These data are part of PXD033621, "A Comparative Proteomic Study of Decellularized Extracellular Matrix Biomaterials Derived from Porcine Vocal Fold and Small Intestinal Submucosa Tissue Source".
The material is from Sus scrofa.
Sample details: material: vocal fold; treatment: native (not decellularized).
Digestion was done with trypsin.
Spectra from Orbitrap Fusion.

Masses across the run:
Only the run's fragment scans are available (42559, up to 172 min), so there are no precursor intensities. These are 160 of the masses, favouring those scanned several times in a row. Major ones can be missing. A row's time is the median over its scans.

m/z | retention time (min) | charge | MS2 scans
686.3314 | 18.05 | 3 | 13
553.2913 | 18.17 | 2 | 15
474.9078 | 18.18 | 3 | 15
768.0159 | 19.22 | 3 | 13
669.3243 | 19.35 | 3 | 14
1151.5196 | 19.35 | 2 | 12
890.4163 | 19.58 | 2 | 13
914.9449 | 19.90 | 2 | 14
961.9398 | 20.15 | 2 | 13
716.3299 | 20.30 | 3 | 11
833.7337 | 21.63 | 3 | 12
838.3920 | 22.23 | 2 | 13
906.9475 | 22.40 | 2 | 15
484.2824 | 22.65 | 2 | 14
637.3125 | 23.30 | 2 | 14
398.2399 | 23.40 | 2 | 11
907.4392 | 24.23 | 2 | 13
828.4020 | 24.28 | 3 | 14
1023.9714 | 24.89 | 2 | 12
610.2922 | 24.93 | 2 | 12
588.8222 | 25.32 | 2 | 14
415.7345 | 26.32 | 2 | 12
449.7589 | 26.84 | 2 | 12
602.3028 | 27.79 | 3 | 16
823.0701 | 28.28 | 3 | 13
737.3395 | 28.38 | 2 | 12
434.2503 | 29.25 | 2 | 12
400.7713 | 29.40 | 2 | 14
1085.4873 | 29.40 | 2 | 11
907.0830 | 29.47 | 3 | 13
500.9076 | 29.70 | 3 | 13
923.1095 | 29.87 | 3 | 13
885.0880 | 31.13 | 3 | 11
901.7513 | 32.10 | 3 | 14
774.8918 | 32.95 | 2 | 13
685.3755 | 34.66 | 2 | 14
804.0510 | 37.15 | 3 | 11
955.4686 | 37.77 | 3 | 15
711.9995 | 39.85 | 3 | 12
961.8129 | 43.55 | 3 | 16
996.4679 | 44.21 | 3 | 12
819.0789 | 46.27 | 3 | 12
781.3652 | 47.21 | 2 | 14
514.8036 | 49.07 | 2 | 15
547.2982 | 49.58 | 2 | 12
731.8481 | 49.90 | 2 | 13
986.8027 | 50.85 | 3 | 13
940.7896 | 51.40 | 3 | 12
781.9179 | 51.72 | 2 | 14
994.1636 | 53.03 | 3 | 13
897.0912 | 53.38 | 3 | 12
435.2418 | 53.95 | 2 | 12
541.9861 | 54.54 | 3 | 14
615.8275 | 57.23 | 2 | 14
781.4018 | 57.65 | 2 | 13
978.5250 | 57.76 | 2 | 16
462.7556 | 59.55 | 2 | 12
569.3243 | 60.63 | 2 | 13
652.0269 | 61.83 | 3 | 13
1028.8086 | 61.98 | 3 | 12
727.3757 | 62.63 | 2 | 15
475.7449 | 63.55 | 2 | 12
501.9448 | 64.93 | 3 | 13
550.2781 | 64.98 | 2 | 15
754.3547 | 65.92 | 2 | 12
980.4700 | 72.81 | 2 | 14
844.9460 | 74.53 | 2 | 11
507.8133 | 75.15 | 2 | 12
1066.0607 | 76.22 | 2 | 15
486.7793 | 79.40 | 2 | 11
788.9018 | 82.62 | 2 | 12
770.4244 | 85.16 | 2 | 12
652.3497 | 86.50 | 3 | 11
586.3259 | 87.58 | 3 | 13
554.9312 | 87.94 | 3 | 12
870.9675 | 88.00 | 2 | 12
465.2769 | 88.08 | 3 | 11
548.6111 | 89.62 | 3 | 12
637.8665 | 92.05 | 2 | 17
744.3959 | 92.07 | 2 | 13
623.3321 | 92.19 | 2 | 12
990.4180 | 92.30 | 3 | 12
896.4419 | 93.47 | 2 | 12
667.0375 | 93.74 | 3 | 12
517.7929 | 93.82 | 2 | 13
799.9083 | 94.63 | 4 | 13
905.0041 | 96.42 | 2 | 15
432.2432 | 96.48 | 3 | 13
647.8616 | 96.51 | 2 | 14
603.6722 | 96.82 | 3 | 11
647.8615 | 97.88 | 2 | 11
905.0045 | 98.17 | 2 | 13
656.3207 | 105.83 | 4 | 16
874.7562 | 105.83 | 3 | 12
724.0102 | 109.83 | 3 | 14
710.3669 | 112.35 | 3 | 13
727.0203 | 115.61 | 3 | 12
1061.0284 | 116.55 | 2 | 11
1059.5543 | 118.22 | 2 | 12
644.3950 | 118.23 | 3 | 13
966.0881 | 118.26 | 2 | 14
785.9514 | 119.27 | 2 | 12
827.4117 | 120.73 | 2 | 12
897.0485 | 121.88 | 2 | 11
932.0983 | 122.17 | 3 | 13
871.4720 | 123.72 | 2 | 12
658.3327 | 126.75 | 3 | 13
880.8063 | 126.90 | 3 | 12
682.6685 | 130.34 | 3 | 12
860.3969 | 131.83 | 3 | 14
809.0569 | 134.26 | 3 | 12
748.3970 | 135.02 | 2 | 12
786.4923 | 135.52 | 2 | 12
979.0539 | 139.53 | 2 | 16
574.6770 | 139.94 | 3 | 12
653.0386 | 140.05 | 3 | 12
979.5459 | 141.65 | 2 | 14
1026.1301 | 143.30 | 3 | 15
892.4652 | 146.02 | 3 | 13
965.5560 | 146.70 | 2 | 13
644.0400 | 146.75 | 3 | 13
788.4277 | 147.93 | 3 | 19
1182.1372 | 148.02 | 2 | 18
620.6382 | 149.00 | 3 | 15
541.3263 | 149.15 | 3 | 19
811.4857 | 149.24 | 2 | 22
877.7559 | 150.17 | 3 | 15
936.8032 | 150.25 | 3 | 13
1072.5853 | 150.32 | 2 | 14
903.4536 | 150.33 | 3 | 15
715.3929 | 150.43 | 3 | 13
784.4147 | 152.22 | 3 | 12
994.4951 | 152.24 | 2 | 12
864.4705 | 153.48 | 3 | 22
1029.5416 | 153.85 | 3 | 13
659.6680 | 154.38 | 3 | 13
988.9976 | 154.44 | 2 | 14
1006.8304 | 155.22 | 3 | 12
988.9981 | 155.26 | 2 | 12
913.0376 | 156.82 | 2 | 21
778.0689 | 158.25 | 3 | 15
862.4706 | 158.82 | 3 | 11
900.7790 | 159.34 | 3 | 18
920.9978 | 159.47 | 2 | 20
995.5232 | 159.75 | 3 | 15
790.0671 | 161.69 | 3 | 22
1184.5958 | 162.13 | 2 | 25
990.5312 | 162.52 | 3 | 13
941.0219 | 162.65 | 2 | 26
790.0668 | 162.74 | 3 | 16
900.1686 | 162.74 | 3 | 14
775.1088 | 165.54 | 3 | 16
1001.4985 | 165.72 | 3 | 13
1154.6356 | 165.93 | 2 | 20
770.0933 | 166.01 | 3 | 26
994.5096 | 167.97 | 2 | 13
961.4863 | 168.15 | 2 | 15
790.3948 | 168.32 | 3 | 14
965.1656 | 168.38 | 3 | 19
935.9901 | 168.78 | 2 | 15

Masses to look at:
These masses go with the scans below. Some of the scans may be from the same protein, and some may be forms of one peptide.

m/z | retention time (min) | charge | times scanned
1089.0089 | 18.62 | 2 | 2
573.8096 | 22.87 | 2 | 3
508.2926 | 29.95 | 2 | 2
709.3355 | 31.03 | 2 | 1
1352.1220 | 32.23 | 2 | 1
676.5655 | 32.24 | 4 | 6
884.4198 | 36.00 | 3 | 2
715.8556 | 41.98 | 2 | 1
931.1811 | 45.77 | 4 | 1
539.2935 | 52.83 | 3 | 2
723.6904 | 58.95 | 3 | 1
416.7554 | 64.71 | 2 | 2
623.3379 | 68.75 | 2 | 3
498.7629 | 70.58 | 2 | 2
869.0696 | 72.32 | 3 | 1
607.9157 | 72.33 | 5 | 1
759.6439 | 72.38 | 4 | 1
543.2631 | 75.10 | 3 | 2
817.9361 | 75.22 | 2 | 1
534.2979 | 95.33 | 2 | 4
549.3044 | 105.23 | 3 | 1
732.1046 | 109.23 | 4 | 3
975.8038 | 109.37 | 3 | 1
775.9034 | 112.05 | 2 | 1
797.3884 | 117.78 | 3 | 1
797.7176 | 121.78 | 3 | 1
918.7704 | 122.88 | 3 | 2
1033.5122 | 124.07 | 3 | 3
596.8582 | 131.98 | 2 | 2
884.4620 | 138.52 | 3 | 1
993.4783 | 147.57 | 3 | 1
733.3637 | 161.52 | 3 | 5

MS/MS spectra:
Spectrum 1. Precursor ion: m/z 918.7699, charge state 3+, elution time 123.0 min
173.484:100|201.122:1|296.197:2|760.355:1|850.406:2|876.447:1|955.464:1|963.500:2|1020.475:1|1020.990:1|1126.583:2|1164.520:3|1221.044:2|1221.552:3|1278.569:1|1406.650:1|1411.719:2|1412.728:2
Suggested sequence: ISILC(+58.01)QENYIIQDGEEIVC(+58.01)KDGR, probable
Protein: Complement factor H isoform a (A0A480TLF3)
Fragment matches: y_20 2+ isotope (1221.552), y_19 2+ (1164.520), y_20 2+ (1221.044), b_3-H2O (296.197), y_11 (1278.569), y_16 2+ (955.464), y_13 2+ (760.355), b_2 (201.122)

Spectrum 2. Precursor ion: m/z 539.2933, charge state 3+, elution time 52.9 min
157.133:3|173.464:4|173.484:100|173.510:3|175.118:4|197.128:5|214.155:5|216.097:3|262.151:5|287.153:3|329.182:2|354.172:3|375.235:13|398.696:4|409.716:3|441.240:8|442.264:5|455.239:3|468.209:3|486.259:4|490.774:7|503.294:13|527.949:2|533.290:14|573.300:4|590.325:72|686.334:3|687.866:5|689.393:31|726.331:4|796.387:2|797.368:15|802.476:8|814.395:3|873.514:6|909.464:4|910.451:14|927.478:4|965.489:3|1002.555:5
Suggested sequence: QLDEKEALVSQLSR, secure
Protein: Myosin-4 (MYH4, Q9TV62) (or a close relative)
Fragment matches: y_5 (590.325), y_6 (689.393), b_7-NH3 (797.368), precursor-H2O 3+ (533.290), b_8-NH3 (910.451), y_4 (503.294), y_3 (375.235), y_7 (802.476), y_8 (873.514), y_12 2+ (687.866), y_9 (1002.555), y_2 (262.151), a_2 (214.155), int KEAL (442.264), b_6-NH3 (726.331), b_7-H2O 2+ (398.696), y_1 (175.118), b_8 (927.478), int LDEK (486.259), b_8-H2O (909.464), y_5-NH3 (573.300), b_4-H2O (468.209), b_8-H2O 2+ (455.239), int SQ (216.097), y_5-NH3 2+ (287.153), b_7 (814.395), a_3 (329.182), b_7-H2O (796.387)

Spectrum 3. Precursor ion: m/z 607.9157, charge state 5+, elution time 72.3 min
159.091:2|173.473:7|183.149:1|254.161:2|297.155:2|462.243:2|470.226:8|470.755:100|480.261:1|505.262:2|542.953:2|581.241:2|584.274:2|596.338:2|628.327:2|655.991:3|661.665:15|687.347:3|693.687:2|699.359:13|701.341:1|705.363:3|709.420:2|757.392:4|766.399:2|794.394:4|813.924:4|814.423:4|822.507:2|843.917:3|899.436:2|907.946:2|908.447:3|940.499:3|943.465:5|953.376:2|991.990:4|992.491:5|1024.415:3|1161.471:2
Suggested sequence: IPAQSVILLHAC(+58.01)AHNPTGVDPRPEQWK, uncertain
Protein: Aspartate aminotransferase, mitochondrial (GOT2, P00506), if the peptide is right
Fragment matches: y_7 2+ (470.755), b_20 3+ (699.359), int PTGVD (470.226), b_15 2+ isotope (814.423), int PRPEQW (794.394), b_15 2+ (813.924), y_5 (687.347), y_12 2+ (705.363), y_7 (940.499), int PAQ (297.155), b_8 (822.507), int PR (254.161), b_7 (709.420), b_15 3+ (542.953), y_7-NH3 2+ (462.243), b_6 (596.338), imm(W) (159.091), a_2 (183.149)

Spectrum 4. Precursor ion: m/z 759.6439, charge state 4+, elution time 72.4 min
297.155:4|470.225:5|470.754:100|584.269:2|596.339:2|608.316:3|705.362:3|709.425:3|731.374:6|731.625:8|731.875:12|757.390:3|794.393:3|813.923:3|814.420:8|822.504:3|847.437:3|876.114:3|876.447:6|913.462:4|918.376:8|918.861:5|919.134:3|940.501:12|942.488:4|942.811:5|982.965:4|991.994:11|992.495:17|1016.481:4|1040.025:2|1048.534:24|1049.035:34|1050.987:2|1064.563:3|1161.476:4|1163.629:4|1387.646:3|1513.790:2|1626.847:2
Suggested sequence: IPAQSVILLHAC(+58.01)AHNPTGVDPRPEQWK, probable
Protein: Aspartate aminotransferase, mitochondrial (GOT2, P00506)
Fragment matches: y_7 2+ (470.754), b_20 2+ isotope (1049.035), b_20 2+ (1048.534), y_7 (940.501), y_26 4+ 2nd isotope (731.875), y_26 4+ isotope (731.625), y_26 4+ (731.374), y_23 3+ isotope (876.447), int PTGVD (470.225), int PAQ (297.155), int PRPEQW (794.393), y_12 2+ (705.362), b_7 (709.425), y_23 3+ (876.114), int PRPEQ (608.316), b_15 2+ (813.923), b_8 (822.504), y_18 2+ (1050.987), b_20-NH3 2+ (1040.025), b_6 (596.339), b_15 (1626.847)

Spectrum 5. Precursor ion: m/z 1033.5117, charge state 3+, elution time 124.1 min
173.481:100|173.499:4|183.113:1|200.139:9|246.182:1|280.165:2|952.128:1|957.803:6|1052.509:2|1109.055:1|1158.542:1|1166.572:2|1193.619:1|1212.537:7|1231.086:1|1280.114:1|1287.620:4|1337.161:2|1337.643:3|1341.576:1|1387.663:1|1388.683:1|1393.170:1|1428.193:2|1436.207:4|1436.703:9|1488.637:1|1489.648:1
Suggested sequence: NIPTVNENLENYYLEVNELEK(+58.01)FEVK, outside chance
Protein: Lumican (LUM, A0A8D1H059), if the peptide is right
Fragment matches: y_23 2+ isotope (1436.703), a_2 (200.139), y_23 3+ (957.803), y_23 2+ (1436.207), y_20 2+ (1287.620), y_16 2+ (1052.509), y_21 2+ (1337.161), y_17 2+ (1109.055), y_9 (1193.619), y_2 (246.182), b_21-H2O 2+ (1280.114), y_22 2+ (1387.663)

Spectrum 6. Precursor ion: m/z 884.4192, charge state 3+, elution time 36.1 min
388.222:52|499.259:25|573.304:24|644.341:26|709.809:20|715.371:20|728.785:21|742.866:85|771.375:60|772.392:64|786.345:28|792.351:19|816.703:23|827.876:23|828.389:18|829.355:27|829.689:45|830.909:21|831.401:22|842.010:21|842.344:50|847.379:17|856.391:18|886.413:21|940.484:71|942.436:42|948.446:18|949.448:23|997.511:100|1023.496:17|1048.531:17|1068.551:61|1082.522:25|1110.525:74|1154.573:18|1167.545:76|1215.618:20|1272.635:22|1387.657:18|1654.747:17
Suggested sequence: no confident match

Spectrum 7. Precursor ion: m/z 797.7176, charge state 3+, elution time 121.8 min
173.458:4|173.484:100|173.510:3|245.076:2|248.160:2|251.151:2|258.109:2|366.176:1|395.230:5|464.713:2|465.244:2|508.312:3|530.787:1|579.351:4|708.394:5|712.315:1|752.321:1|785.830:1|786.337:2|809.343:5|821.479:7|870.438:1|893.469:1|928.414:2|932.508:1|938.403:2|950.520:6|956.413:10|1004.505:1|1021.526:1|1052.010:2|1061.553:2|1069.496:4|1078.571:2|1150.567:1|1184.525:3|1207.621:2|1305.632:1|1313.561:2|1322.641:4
Suggested sequence: LHDVN(+0.98)GDGFLDEQELEALFTK, probable
Protein: EF-hand domain-containing protein (NUCB2, F1S9A4)
Fragment matches: b_9 (956.413), y_7 (821.479), y_8 (950.520), y_3 (395.230), b_8 (809.343), y_6 (708.394), y_5 (579.351), y_11 (1322.641), b_10 (1069.496), b_11 (1184.525), y_4 (508.312), y_9 (1078.571), y_9-NH3 (1061.553), b_4 (465.244), y_2 (248.160), y_10 (1207.621), a_9 (928.414), b_12 (1313.561), b_9-H2O (938.403), b_14 2+ isotope (786.337), b_2 (251.151), b_7 (752.321), y_9-H2O 2+ (530.787), b_3 (366.176), b_14 2+ (785.830), y_11-NH3 (1305.632), b_13-H2O 2+ (712.315), y_8-H2O (932.508)

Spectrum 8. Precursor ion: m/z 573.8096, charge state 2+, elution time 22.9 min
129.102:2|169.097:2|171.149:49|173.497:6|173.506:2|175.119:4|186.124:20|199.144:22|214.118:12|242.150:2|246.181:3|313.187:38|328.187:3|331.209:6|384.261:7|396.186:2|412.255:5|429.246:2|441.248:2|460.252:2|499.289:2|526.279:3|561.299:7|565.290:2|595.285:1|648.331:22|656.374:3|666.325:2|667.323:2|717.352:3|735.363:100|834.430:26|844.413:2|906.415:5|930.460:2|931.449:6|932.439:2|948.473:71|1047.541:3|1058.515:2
Suggested sequence: VVNVSSTEGVR, secure
Protein: Carbonyl reductase [NADPH] 1 (CBR1, Q28960)
Fragment matches: y_7 (735.363), y_9 (948.473), a_2 (171.149), b_3 (313.187), y_8 (834.430), y_6 (648.331), b_2 (199.144), int VN-CO (186.124), int VN (214.118), a_4 (384.261), y_5 (561.299), y_3 (331.209), y_9-NH3 (931.449), b_4 (412.255), y_1 (175.119), y_10 (1047.541), y_7-H2O (717.352), y_4 (460.252), y_9-H2O (930.460), b_5 (499.289)

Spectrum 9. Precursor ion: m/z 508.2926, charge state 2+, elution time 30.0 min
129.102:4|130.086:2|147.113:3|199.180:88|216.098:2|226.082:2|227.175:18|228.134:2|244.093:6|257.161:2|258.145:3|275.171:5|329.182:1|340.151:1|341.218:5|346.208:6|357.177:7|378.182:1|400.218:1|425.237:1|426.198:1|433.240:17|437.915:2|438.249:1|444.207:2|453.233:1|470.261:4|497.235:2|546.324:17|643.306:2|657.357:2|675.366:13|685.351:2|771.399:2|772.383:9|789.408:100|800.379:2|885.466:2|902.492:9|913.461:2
Suggested sequence: LINELSAQK, secure
Protein: Myosin-4 (MYH4, Q9TV62)
Fragment matches: y_7 (789.408), a_2 (199.180), b_2 (227.175), y_5 (546.324), y_4 (433.240), y_6 (675.366), y_7-NH3 (772.383), y_8 (902.492), int INE (357.177), y_3 (346.208), int NE (244.093), y_2 (275.171), b_3 (341.218), y_1-H2O (129.102), b_4 (470.261), y_1 (147.113), y_2-NH3 (258.145), y_7-H2O (771.399), int NELS (444.207), int NE-H2O (226.082), y_2-H2O (257.161), y_1-NH3 (130.086), int NE-CO (216.098), y_8-NH3 (885.466), y_6-H2O (657.357), int IN (228.134), int LSAQ (400.218), b_4-NH3 (453.233), y_3-NH3 (329.182)

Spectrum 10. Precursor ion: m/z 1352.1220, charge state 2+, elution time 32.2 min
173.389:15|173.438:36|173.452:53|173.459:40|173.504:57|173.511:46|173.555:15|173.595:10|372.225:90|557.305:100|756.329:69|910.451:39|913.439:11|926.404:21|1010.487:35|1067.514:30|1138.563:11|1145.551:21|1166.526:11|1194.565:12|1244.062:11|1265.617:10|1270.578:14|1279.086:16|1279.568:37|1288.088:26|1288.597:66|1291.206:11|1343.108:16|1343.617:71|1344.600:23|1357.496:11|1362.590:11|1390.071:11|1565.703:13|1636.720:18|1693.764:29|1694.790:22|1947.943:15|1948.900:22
Suggested sequence: DVMVGLMYPPPSYDAHELWHAM(+15.99)K, uncertain
Protein: Annexin A10 (A0A8D0JM90), if the peptide is right
Fragment matches: precursor-NH3 2+ (1343.617), y_8 (1067.514), b_15 (1636.720), precursor-H2O 2+ (1343.108), b_22 2+ (1279.086), b_14 (1565.703), y_7-NH3 (913.439), y_9 (1138.563)

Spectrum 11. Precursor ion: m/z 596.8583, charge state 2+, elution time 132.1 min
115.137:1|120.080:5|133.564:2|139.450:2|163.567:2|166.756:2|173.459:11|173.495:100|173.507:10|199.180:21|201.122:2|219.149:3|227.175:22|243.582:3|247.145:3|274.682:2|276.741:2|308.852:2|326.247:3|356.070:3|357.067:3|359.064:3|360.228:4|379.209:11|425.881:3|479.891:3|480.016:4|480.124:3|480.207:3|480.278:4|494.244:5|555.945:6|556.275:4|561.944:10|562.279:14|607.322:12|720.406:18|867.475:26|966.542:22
Suggested sequence: LLVFLLDGFR, secure
Protein: Glycerophosphocholine cholinephosphodiesterase ENPP6 (ENPP6, Q58D68)
Fragment matches: y_7 (867.475), y_8 (966.542), b_2 (227.175), a_2 (199.180), y_6 (720.406), y_5 (607.322), y_3 (379.209), imm(F) (120.080), y_4 (494.244), int LVF (360.228), b_3 (326.247), int VF (247.145), int VF-CO (219.149)

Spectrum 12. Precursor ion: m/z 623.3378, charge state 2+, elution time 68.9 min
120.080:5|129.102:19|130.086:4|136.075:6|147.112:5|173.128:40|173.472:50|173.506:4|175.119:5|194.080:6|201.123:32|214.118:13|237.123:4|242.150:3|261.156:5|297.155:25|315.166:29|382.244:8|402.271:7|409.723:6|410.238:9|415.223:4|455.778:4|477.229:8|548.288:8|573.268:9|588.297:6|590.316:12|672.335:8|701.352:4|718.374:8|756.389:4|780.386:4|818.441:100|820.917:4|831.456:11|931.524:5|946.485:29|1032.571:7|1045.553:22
Suggested sequence: SLVDLQLTN(+0.98)NK, probable or SLVDLQLTNN(+0.98)K, outside chance
Protein: Lumican (LUM, A0A8D1H059)
Fragment matches under the best match: a_2 (173.128), b_2 (201.123), y_8 (946.485), y_9 (1045.553), y_1-H2O (129.102), y_5 (590.316), y_7 (831.456), y_4 (477.229), y_6 (718.374), y_2 (261.156), y_1 (147.112), y_6-NH3 (701.352), b_4 (415.223), y_1-NH3 (130.086)

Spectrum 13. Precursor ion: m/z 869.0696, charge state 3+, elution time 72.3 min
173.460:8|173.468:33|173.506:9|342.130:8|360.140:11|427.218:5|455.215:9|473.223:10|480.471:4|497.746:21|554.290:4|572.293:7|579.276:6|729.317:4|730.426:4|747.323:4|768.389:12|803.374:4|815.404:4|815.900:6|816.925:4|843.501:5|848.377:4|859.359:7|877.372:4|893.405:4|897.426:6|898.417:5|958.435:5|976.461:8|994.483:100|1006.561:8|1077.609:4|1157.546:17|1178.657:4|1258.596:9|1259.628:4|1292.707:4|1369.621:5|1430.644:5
Suggested sequence: ETEIVSGSWTEQTYPEGTQATYK, probable
Protein: Complement factor H isoform a (A0A480TLF3)
Fragment matches: y_9 (994.483), y_9 2+ (497.746), y_10 (1157.546), y_7 (768.389), b_3 (360.140), b_4 (473.223), y_11 (1258.596), b_4-H2O (455.215), b_3-H2O (342.130), b_5 (572.293), y_8 (897.426), y_10 2+ (579.276), b_13-H2O (1430.644), y_12-NH3 (1369.621), y_15-NH3 2+ (893.405), b_8 (803.374)

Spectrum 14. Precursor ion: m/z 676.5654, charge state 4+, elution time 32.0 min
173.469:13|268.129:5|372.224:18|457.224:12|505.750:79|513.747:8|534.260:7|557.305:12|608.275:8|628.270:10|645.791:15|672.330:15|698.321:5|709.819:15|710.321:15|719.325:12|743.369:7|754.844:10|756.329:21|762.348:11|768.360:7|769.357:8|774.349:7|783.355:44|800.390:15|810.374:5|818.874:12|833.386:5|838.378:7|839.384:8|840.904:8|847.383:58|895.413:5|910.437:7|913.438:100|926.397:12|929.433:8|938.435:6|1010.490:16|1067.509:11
Suggested sequence: DVM(+15.99)VGLMYPPPSYDAHELWHAMK, outside chance or DVMVGLM(+15.99)YPPPSYDAHELWHAMK, outside chance or DVMVGLMYPPPSYDAHELWHAM(+15.99)K, outside chance
Protein: Annexin A10 (A0A8D0JM90), if the peptide is right
Fragment matches under the best match: y_5 (672.330), b_7 (762.348), b_16 2+ (895.413)

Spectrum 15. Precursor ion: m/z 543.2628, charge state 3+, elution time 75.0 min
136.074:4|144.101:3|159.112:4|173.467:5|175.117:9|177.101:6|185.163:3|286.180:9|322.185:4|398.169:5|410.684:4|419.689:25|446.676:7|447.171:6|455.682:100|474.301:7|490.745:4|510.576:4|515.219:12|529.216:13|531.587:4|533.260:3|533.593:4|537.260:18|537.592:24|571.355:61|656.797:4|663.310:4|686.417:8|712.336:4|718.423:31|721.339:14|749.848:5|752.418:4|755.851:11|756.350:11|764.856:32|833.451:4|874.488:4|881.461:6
Suggested sequence: unknown

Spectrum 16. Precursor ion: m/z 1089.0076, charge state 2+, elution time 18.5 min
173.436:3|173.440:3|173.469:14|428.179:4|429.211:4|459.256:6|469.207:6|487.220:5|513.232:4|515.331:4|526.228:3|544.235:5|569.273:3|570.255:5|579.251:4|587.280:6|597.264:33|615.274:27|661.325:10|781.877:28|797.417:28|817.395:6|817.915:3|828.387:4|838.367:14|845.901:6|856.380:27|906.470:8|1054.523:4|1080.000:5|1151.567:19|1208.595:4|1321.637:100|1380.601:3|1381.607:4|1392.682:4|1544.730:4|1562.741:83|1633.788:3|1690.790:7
Suggested sequence: GETGAAGAP(+15.99)GAP(+15.99)GPP(+15.99)GSP(+15.99)GPAGPTGK, outside chance
Protein: Collagen type II alpha 1 chain (COL2A1, A0A8D0WGK8), if the peptide is right
Fragment matches: y_15 (1321.637), y_18 (1562.741), b_8-H2O (597.264), y_18 2+ (781.877), y_9 (797.417), b_11 (856.380), b_8 (615.274), y_13 (1151.567), b_11-H2O (838.367), y_15 2+ (661.325), y_20 (1690.790), a_8 (587.280), y_5 (459.256), y_20 2+ (845.901), y_19 2+ (817.395), b_6-H2O (469.207), b_6 (487.220), precursor-H2O 2+ (1080.000), b_7 (544.235), y_16 (1392.682), y_18-H2O (1544.730), b_17 isotope (1381.607), int P(+15.99)GSP(+15.99)G (428.179), y_12 (1054.523), a_11 (828.387), y_14 (1208.595), b_7-H2O (526.228), b_17 (1380.601), y_19 (1633.788)

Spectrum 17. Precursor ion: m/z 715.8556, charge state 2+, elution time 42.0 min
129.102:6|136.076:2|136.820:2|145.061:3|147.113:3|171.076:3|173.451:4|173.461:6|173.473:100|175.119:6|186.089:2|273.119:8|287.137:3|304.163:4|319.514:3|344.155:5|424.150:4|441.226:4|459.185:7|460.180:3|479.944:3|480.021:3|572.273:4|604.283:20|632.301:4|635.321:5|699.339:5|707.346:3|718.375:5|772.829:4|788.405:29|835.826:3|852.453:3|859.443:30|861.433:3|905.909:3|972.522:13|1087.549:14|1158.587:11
Suggested sequence: SGQADLAAIYHER, secure
Protein: Glycerophosphocholine cholinephosphodiesterase ENPP6 (ENPP6, Q58D68)
Fragment matches: y_7 (859.443), y_6 (788.405), y_4 (604.283), y_9 (1087.549), y_8 (972.522), y_10 (1158.587), b_3 (273.119), b_5 (459.185), y_1 (175.119), b_4 (344.155), y_11-NH3 2+ (635.321), y_3 (441.226), y_2 (304.163), b_6 (572.273), precursor-NH3 2+ (707.346), b_2 (145.061), y_2-NH3 (287.137), int GQ (186.089), imm(Y) (136.076)

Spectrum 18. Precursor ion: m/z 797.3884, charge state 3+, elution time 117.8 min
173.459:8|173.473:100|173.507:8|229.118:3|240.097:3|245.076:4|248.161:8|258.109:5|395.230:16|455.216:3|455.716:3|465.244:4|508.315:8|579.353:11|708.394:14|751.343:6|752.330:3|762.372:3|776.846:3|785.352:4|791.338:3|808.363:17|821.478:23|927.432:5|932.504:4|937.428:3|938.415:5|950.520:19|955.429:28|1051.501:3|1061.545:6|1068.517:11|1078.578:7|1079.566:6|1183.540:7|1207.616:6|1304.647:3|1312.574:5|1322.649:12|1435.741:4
Against scan 7, the neutral mass is about 0.99 Da lighter. The peaks in common include scan 7's y_4, y_5, y_6, y_7, y_8, y_9, y_10 and y_11. Shifted by that mass: that scan's b_7 to 751.343, b_8 to 808.363, b_9 to 955.429, b_10 to 1068.517, b_11 to 1183.540.
Suggested sequence: LHDVNGDGFLDEQELEALFTK, secure
Protein: EF-hand domain-containing protein (NUCB2, F1S9A4)
Fragment matches: b_9 (955.429), y_7 (821.478), y_8 (950.520), b_8 (808.363), y_3 (395.230), y_6 (708.394), y_11 (1322.649), y_5 (579.353), b_10 (1068.517), y_4 (508.315), y_2 (248.161), b_11 (1183.540), y_9 (1078.578), y_9-NH3 (1061.545), y_10 (1207.616), b_7 (751.343), b_12 (1312.574), a_9 (927.432), b_9-NH3 (938.415), int EQ (258.109), b_14 2+ (785.352), y_8-H2O (932.504), int DE (245.076), b_4 (465.244), y_12 (1435.741), b_10-NH3 (1051.501), int LD (229.118), b_9-H2O (937.428), y_11-H2O (1304.647), b_8-NH3 (791.338), b_14-NH3 2+ (776.846), int EQ-H2O (240.097)

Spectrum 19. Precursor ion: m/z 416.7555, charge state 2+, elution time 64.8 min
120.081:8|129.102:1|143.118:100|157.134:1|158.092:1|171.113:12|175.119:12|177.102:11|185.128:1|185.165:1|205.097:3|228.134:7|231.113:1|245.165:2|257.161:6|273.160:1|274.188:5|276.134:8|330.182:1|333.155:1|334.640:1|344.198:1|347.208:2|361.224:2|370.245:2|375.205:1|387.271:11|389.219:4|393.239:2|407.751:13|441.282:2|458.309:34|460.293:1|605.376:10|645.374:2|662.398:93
Suggested sequence: GIGFAIVR, secure
Protein: Carbonyl reductase [NADPH] 1 (CBR1, Q28960)
Fragment matches: a_2 (143.118), y_6 (662.398), y_4 (458.309), precursor-H2O 2+ (407.751), y_1 (175.119), b_2 (171.113), int GF-CO (177.102), y_3 (387.271), y_5 (605.376), int GFA (276.134), imm(F) (120.081), b_3 (228.134), y_2-NH3 (257.161), y_2 (274.188), int IGFA (389.219), int GF (205.097), y_3-NH3 (370.245), y_6-NH3 (645.374), a_4 (347.208), y_4-NH3 (441.282), int AI-CO (157.134), b_4 (375.205), y_1-NH3 (158.092), int AI (185.128)

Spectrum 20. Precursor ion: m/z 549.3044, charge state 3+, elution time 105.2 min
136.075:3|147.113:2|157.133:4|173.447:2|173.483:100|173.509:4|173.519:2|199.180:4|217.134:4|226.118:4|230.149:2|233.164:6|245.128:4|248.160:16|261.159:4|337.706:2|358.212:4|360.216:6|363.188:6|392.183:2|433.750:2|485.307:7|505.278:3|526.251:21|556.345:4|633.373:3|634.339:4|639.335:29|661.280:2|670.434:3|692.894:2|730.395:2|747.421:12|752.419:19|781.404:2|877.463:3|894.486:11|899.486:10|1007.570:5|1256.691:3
Suggested sequence: FNKPFLFLIYDTK, secure
Protein: Alpha-1-antitrypsin (SERPINA1, P50447)
Fragment matches: y_5 (639.335), y_4 (526.251), y_6 (752.419), y_2 (248.160), b_6 (747.421), b_7 (894.486), y_7 (899.486), y_3 (363.188), int FL-CO (233.164), b_8 (1007.570), b_5 (634.339), int PF (245.128), int PFL (358.212), int PF-CO (217.134), int FL (261.159), int PFLF (505.278), b_7-NH3 (877.463), y_10 (1256.691), imm(Y) (136.075), y_2-H2O (230.149), int IYD (392.183), b_6-NH3 (730.395), y_1 (147.113), y_11 2+ (692.894)

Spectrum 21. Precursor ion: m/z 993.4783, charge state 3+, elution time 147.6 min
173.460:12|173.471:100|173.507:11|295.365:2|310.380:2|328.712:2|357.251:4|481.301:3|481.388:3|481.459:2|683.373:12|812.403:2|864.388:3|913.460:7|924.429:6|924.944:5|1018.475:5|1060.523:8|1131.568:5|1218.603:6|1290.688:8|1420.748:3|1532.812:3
Suggested sequence: DDGLEDLLFLPSGTTDASAFTEPNDPLK, probable
Protein: Microtubule-associated protein (A0A480TI18)
Fragment matches: y_6 (683.373), y_9 (1060.523), y_8 (913.460), y_18 2+ (924.429), y_11 (1218.603), b_9 (1018.475), b_10 (1131.568), y_3 (357.251), y_7 (812.403)

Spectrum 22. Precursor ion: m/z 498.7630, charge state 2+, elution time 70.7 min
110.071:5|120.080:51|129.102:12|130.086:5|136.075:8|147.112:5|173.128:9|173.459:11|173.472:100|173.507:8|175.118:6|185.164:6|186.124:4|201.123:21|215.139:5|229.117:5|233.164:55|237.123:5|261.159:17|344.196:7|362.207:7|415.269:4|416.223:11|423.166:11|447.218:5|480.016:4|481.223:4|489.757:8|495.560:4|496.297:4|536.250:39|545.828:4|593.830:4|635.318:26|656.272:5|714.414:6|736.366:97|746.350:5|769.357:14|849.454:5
Suggested sequence: FLTVLC(+58.01)SR, secure
Protein: Annexin A4 (ANXA4, P08132)
Fragment matches: y_6 (736.366), a_2 (233.164), imm(F) (120.080), y_4 (536.250), y_5 (635.318), int TV (201.123), b_2 (261.159), y_3 (423.166), y_7-H2O 2+ (416.223), int TV-CO (173.128), precursor-H2O 2+ (489.757), b_3-H2O (344.196), b_3 (362.207), y_1 (175.118), int LT (215.139), y_7 (849.454)

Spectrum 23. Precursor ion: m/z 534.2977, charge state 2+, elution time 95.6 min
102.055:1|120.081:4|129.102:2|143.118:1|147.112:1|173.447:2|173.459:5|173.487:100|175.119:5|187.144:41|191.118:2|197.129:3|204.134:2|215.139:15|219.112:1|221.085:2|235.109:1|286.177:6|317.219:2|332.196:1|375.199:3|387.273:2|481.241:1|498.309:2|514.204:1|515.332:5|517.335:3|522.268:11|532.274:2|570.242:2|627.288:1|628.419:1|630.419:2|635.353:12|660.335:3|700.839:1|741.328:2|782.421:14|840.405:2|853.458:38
Suggested sequence: TLAFLFAER, secure
Protein: Myosin-4 (MYH4, Q9TV62)
Fragment matches: a_2 (187.144), y_7 (853.458), b_2 (215.139), y_6 (782.421), y_5 (635.353), y_4 (522.268), b_3 (286.177), y_1 (175.119), imm(F) (120.081), b_2-H2O (197.129), y_3 (375.199), int AF-CO (191.118), int LAF (332.196), imm(E) (102.055), int AF (219.112)
Probably co-isolated: DFNHINVELSLLGK/3 at m/z 533.62, with y_1 (147.112), y_2 (204.134), y_3 (317.219), b_4 (514.204), y_5 (517.335), b_5 (627.288), y_6 (630.419), b_6 (741.328), b_7 (840.405)

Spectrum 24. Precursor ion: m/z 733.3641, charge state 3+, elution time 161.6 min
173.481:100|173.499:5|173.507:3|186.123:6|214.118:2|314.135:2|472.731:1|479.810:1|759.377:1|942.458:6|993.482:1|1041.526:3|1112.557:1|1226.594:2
Suggested sequence: NVPTDINFANAVSDALDFFK, probable
Protein: Glycerophosphocholine cholinephosphodiesterase ENPP6 (ENPP6, Q58D68)
Fragment matches: a_2 (186.123), y_8 (942.458), y_9 (1041.526), y_11 (1226.594), b_2 (214.118), y_10 (1112.557)

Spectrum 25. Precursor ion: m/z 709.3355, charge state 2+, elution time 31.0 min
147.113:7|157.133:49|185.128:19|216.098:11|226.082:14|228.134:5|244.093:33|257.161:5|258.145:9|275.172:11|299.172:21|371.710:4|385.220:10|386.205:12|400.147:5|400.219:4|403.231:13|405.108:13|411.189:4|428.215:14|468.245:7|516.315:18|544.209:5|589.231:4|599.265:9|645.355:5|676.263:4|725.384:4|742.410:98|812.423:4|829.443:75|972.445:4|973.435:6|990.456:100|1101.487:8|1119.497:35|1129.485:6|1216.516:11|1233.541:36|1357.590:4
Suggested sequence: ALNEC(+58.01)SPELQQK, secure
Protein: Carbonyl reductase [NADPH] 1 (CBR1, Q28960)
Fragment matches: y_8 (990.456), y_6 (742.410), y_7 (829.443), a_2 (157.133), y_10 (1233.541), y_9 (1119.497), int NE (244.093), b_3 (299.172), b_2 (185.128), y_4 (516.315), int NE-H2O (226.082), b_4 (428.215), int NEC(+58.01) (405.108), y_3 (403.231), y_3-NH3 (386.205), int NE-CO (216.098), y_2 (275.172), y_10-NH3 (1216.516), y_3-H2O (385.220), y_2-NH3 (258.145), y_9-H2O (1101.487), y_1 (147.113), int PELQ (468.245), y_8-NH3 (973.435), int LN (228.134), y_2-H2O (257.161), y_5 (645.355), y_6 2+ (371.710), b_4-NH3 (411.189), y_6-NH3 (725.384), y_7-NH3 (812.423), a_4 (400.219), y_8-H2O (972.445), b_5 (589.231), b_6 (676.263)

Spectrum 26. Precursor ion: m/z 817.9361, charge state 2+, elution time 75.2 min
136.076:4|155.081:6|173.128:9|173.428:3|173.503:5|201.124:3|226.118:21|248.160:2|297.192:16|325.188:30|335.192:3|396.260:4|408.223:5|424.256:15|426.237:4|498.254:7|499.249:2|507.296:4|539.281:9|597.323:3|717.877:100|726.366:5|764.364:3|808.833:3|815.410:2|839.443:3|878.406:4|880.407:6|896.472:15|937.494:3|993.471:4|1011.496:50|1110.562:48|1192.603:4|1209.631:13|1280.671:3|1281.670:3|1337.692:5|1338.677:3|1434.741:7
Suggested sequence: SLPGAVVN(+0.98)GIEVYSTK, secure
Protein: Inter-alpha-trypsin inhibitor heavy chain H3 (ITIH3, A0A8D1VC03)
Fragment matches: y_14 2+ (717.877), y_9 (1011.496), y_10 (1110.562), int PGAV (325.188), int PGA (226.118), y_8 (896.472), int PGAVV (424.256), y_11 (1209.631), int PGAVVN(+0.98) (539.281), a_2 (173.128), y_14 (1434.741), y_4 (498.254), int PG (155.081), y_13 (1337.692), y_6 (726.366), b_5-H2O (408.223), imm(Y) (136.076), b_5 (426.237), y_11-NH3 (1192.603), b_6-H2O (507.296), y_3 (335.192), y_12 isotope (1281.670), y_12 (1280.671), b_2 (201.124), y_7 (839.443), y_5 (597.323), y_2 (248.160)

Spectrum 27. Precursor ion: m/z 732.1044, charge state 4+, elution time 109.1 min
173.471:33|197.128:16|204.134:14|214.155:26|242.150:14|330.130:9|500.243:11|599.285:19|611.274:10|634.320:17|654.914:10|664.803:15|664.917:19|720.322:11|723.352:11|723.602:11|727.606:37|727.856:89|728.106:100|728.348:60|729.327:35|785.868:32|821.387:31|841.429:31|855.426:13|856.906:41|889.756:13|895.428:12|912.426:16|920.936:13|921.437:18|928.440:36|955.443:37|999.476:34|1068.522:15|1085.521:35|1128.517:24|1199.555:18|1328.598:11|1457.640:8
Suggested sequence: QIEQEKSELQAALEEAEASLEHEEGK, secure
Protein: Myosin-4 (MYH4, Q9TV62)
Fragment matches: precursor-NH3 4+ isotope (728.106), precursor-NH3 4+ (727.856), y_16 2+ (856.906), precursor-H2O 4+ (727.606), b_8-NH3 (955.443), y_8 (928.440), y_20 2+ (1085.521), y_13 2+ (729.327), y_9 (999.476), y_14 2+ (785.868), y_15 2+ (821.387), a_2 (214.155), y_10 (1128.517), y_5 (599.285), y_17 2+ isotope (921.437), y_11 (1199.555), b_11-NH3 2+ (634.320), y_17-NH3 2+ (912.426), b_9-NH3 (1068.522), y_12 2+ (664.803), b_2 (242.150), y_2 (204.134), y_17 2+ (920.936), b_15-NH3 2+ (855.426), y_24 3+ (895.428), y_9 2+ (500.243), y_12 (1328.598), y_13-H2O 2+ (720.322), b_5-NH3 (611.274), int EEA (330.130), y_13 (1457.640)

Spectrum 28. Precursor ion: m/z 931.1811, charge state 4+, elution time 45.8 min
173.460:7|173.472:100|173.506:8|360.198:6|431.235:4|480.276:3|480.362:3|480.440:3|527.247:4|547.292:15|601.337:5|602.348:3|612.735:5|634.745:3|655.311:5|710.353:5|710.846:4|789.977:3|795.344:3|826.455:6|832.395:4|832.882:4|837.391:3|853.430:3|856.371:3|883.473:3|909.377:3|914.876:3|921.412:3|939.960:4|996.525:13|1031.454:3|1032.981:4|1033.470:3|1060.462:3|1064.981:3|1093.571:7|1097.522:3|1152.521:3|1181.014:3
Suggested sequence: AGDP(+15.99)GLQGPAGP(+15.99)P(+15.99)GEKGEPGEDGPSGPDGPP(+15.99)GPQGLAGQR, outside chance or AGDP(+15.99)GLQGP(+15.99)AGPP(+15.99)GEKGEPGEDGPSGPDGPP(+15.99)GPQGLAGQR, outside chance or AGDP(+15.99)GLQGPAGP(+15.99)PGEKGEP(+15.99)GEDGPSGPDGPP(+15.99)GPQGLAGQR, outside chance or AGDP(+15.99)GLQGP(+15.99)AGPPGEKGEP(+15.99)GEDGPSGPDGPP(+15.99)GPQGLAGQR, outside chance
Protein: Collagen type II alpha 1 chain (COL2A1, A0A8D0WGK8), if the peptide is right
Fragment matches under the best match: y_11 2+ (547.292), y_10 (996.525), y_11 (1093.571), y_3 (360.198), y_8 (826.455), b_7 (655.311), y_6 (601.337), y_15 2+ (710.353), b_18 2+ (832.395), b_6 (527.247), y_4 (431.235), b_12-NH3 (1033.470), y_9 (883.473), b_22 2+ (1031.454)

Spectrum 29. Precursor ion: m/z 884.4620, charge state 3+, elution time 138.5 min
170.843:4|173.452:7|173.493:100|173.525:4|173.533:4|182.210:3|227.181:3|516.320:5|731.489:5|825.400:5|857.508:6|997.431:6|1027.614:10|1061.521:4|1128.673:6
Suggested sequence: AHITLGC(+58.01)AGDVEAVQTGLDLLEIVR, probable
Protein: 2',3'-cyclic-nucleotide 3'-phosphodiesterase (CNP, A0A4X1U7M1)
Fragment matches: y_9 (1027.614), y_10 (1128.673), b_10 (997.431), y_7 (857.508), y_4 (516.320), b_8 (825.400)

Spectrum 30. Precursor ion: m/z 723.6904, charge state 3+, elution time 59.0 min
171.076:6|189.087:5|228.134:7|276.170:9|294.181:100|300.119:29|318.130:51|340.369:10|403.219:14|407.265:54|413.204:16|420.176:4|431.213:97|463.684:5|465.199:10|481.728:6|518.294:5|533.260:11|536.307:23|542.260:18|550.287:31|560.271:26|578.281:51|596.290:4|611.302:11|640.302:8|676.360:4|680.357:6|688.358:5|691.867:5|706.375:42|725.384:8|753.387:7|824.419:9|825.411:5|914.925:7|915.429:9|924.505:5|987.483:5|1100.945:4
Suggested sequence: LNIPRDEQDTYAINSYTR, probable
Protein: Acetyl-CoA acetyltransferase, mitochondrial (ACAT1, A0A4X1UUQ1)
Fragment matches: y_15 2+ isotope (915.429), y_7 (824.419), y_5 (640.302), y_15 2+ (914.925), b_2 (228.134), y_6 (753.387), y_8 (987.483)

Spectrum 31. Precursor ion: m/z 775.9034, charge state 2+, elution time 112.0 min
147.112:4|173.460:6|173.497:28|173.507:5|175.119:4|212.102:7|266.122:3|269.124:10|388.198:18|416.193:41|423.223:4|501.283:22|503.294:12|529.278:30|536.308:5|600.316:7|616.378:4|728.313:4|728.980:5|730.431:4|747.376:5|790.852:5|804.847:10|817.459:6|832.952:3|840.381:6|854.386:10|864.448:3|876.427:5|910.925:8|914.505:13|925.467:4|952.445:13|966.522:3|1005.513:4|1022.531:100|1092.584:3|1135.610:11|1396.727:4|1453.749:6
Suggested sequence: PGGGFIPNFQLFEK, secure
Protein: Glutathione peroxidase (A0A8D1MGB1)
Fragment matches: y_8 (1022.531), b_5 (416.193), b_6 (529.278), a_6 (501.283), a_5 (388.198), y_9 (1135.610), b_4 (269.124), int PNFQL (600.316), b_3 (212.102), y_13 (1453.749), y_4 (536.308), y_1 (147.112), y_12 (1396.727), y_3 (423.223), y_7 (925.467), y_8-NH3 (1005.513)

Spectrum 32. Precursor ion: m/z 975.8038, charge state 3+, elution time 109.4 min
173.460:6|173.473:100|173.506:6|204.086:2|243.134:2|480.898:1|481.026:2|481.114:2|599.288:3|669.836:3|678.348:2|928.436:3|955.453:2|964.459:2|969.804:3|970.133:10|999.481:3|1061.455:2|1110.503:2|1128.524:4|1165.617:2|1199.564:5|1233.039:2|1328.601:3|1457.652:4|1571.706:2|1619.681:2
The same neutral mass as scan 27, at another charge and at about the same time. The peaks in common include that scan's y_5, y_8, y_9, y_10, y_11, y_12 and y_13.
Suggested sequence: QIEQEKSELQAALEEAEASLEHEEGK, probable
Protein: Myosin-4 (MYH4, Q9TV62)
Fragment matches: precursor-NH3 3+ (970.133), y_11 (1199.564), y_10 (1128.524), y_13 (1457.652), y_9 (999.481), b_12-NH3 2+ (669.836), y_8 (928.436), y_12 (1328.601), precursor-H2O 3+ (969.804), y_5 (599.288), b_12 2+ (678.348), b_8-NH3 (955.453), y_10-H2O (1110.503)

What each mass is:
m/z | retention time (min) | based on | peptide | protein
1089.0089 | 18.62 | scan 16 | GETGAAGAP(+15.99)GAP(+15.99)GPP(+15.99)GSP(+15.99)GPAGPTGK (only a guess) | COL2A1, if the peptide is right
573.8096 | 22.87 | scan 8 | VVNVSSTEGVR | CBR1
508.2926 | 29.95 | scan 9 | LINELSAQK | MYH4
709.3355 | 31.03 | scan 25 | ALNEC(+58.01)SPELQQK | CBR1
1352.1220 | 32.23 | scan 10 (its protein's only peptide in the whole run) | DVMVGLMYPPPSYDAHELWHAM(+15.99)K (uncertain) | Annexin A10 (A0A8D0JM90), if the peptide is right (rests on one peptide)
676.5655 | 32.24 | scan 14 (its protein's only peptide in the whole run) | DVM(+15.99)VGLMYPPPSYDAHELWHAMK (only a guess) | Annexin A10 (A0A8D0JM90), if the peptide is right (rests on one peptide)
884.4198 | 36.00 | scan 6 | no label | -
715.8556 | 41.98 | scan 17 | SGQADLAAIYHER | ENPP6
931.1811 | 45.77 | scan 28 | AGDP(+15.99)GLQGPAGP(+15.99)P(+15.99)GEKGEPGEDGPSGPDGPP(+15.99)GPQGLAGQR (only a guess) | COL2A1, if the peptide is right
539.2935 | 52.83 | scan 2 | QLDEKEALVSQLSR | MYH4 (or a close relative)
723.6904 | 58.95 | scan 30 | LNIPRDEQDTYAINSYTR | ACAT1
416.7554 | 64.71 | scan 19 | GIGFAIVR | CBR1
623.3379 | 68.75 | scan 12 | SLVDLQLTN(+0.98)NK (site uncertain) | LUM
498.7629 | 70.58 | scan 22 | FLTVLC(+58.01)SR | ANXA4
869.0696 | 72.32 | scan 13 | ETEIVSGSWTEQTYPEGTQATYK | Complement factor H isoform a (A0A480TLF3)
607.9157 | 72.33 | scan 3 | IPAQSVILLHAC(+58.01)AHNPTGVDPRPEQWK (uncertain) | GOT2, if the peptide is right
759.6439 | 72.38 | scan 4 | IPAQSVILLHAC(+58.01)AHNPTGVDPRPEQWK | GOT2
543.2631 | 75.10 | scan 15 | no label | -
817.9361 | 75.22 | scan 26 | SLPGAVVN(+0.98)GIEVYSTK | ITIH3
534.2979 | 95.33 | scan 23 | TLAFLFAER | MYH4
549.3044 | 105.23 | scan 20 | FNKPFLFLIYDTK | SERPINA1
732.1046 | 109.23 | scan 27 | QIEQEKSELQAALEEAEASLEHEEGK | MYH4
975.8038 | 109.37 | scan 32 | QIEQEKSELQAALEEAEASLEHEEGK | MYH4
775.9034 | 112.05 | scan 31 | PGGGFIPNFQLFEK | Glutathione peroxidase (A0A8D1MGB1)
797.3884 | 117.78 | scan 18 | LHDVNGDGFLDEQELEALFTK | NUCB2
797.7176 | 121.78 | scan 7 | LHDVN(+0.98)GDGFLDEQELEALFTK | NUCB2
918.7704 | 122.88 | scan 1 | ISILC(+58.01)QENYIIQDGEEIVC(+58.01)KDGR | Complement factor H isoform a (A0A480TLF3)
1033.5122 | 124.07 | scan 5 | NIPTVNENLENYYLEVNELEK(+58.01)FEVK (only a guess) | LUM, if the peptide is right
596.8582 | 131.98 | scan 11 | LLVFLLDGFR | ENPP6
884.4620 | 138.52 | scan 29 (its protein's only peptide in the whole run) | AHITLGC(+58.01)AGDVEAVQTGLDLLEIVR | CNP (rests on one peptide)
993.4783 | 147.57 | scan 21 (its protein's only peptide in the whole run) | DDGLEDLLFLPSGTTDASAFTEPNDPLK | Microtubule-associated protein (A0A480TI18) (rests on one peptide)
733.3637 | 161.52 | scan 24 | NVPTDINFANAVSDALDFFK | ENPP6

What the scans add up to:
- Scans 1 and 13: 2 peptides of Complement factor H isoform a (A0A480TLF3). These scans cover residues 36-58 and 841-863 of its 1241 residues.
- Scans 2, 9, 23, 27 and 32: 4 peptides of Myosin-4 (MYH4, Q9TV62). These scans cover residues 619-627, 1271-1279, 1292-1305 and 1534-1559 of its 1937 residues. 1 of the peptides could also come from a close relative.
- Scans 8, 19 and 25: 3 peptides of Carbonyl reductase [NADPH] 1 (CBR1, Q28960). These scans cover residues 16-23 and 135-157 of its 289 residues.
- Scans 11, 17 and 24: 3 peptides of Glycerophosphocholine cholinephosphodiesterase ENPP6 (ENPP6, Q58D68). These scans cover residues 26-35 and 159-191 of its 440 residues.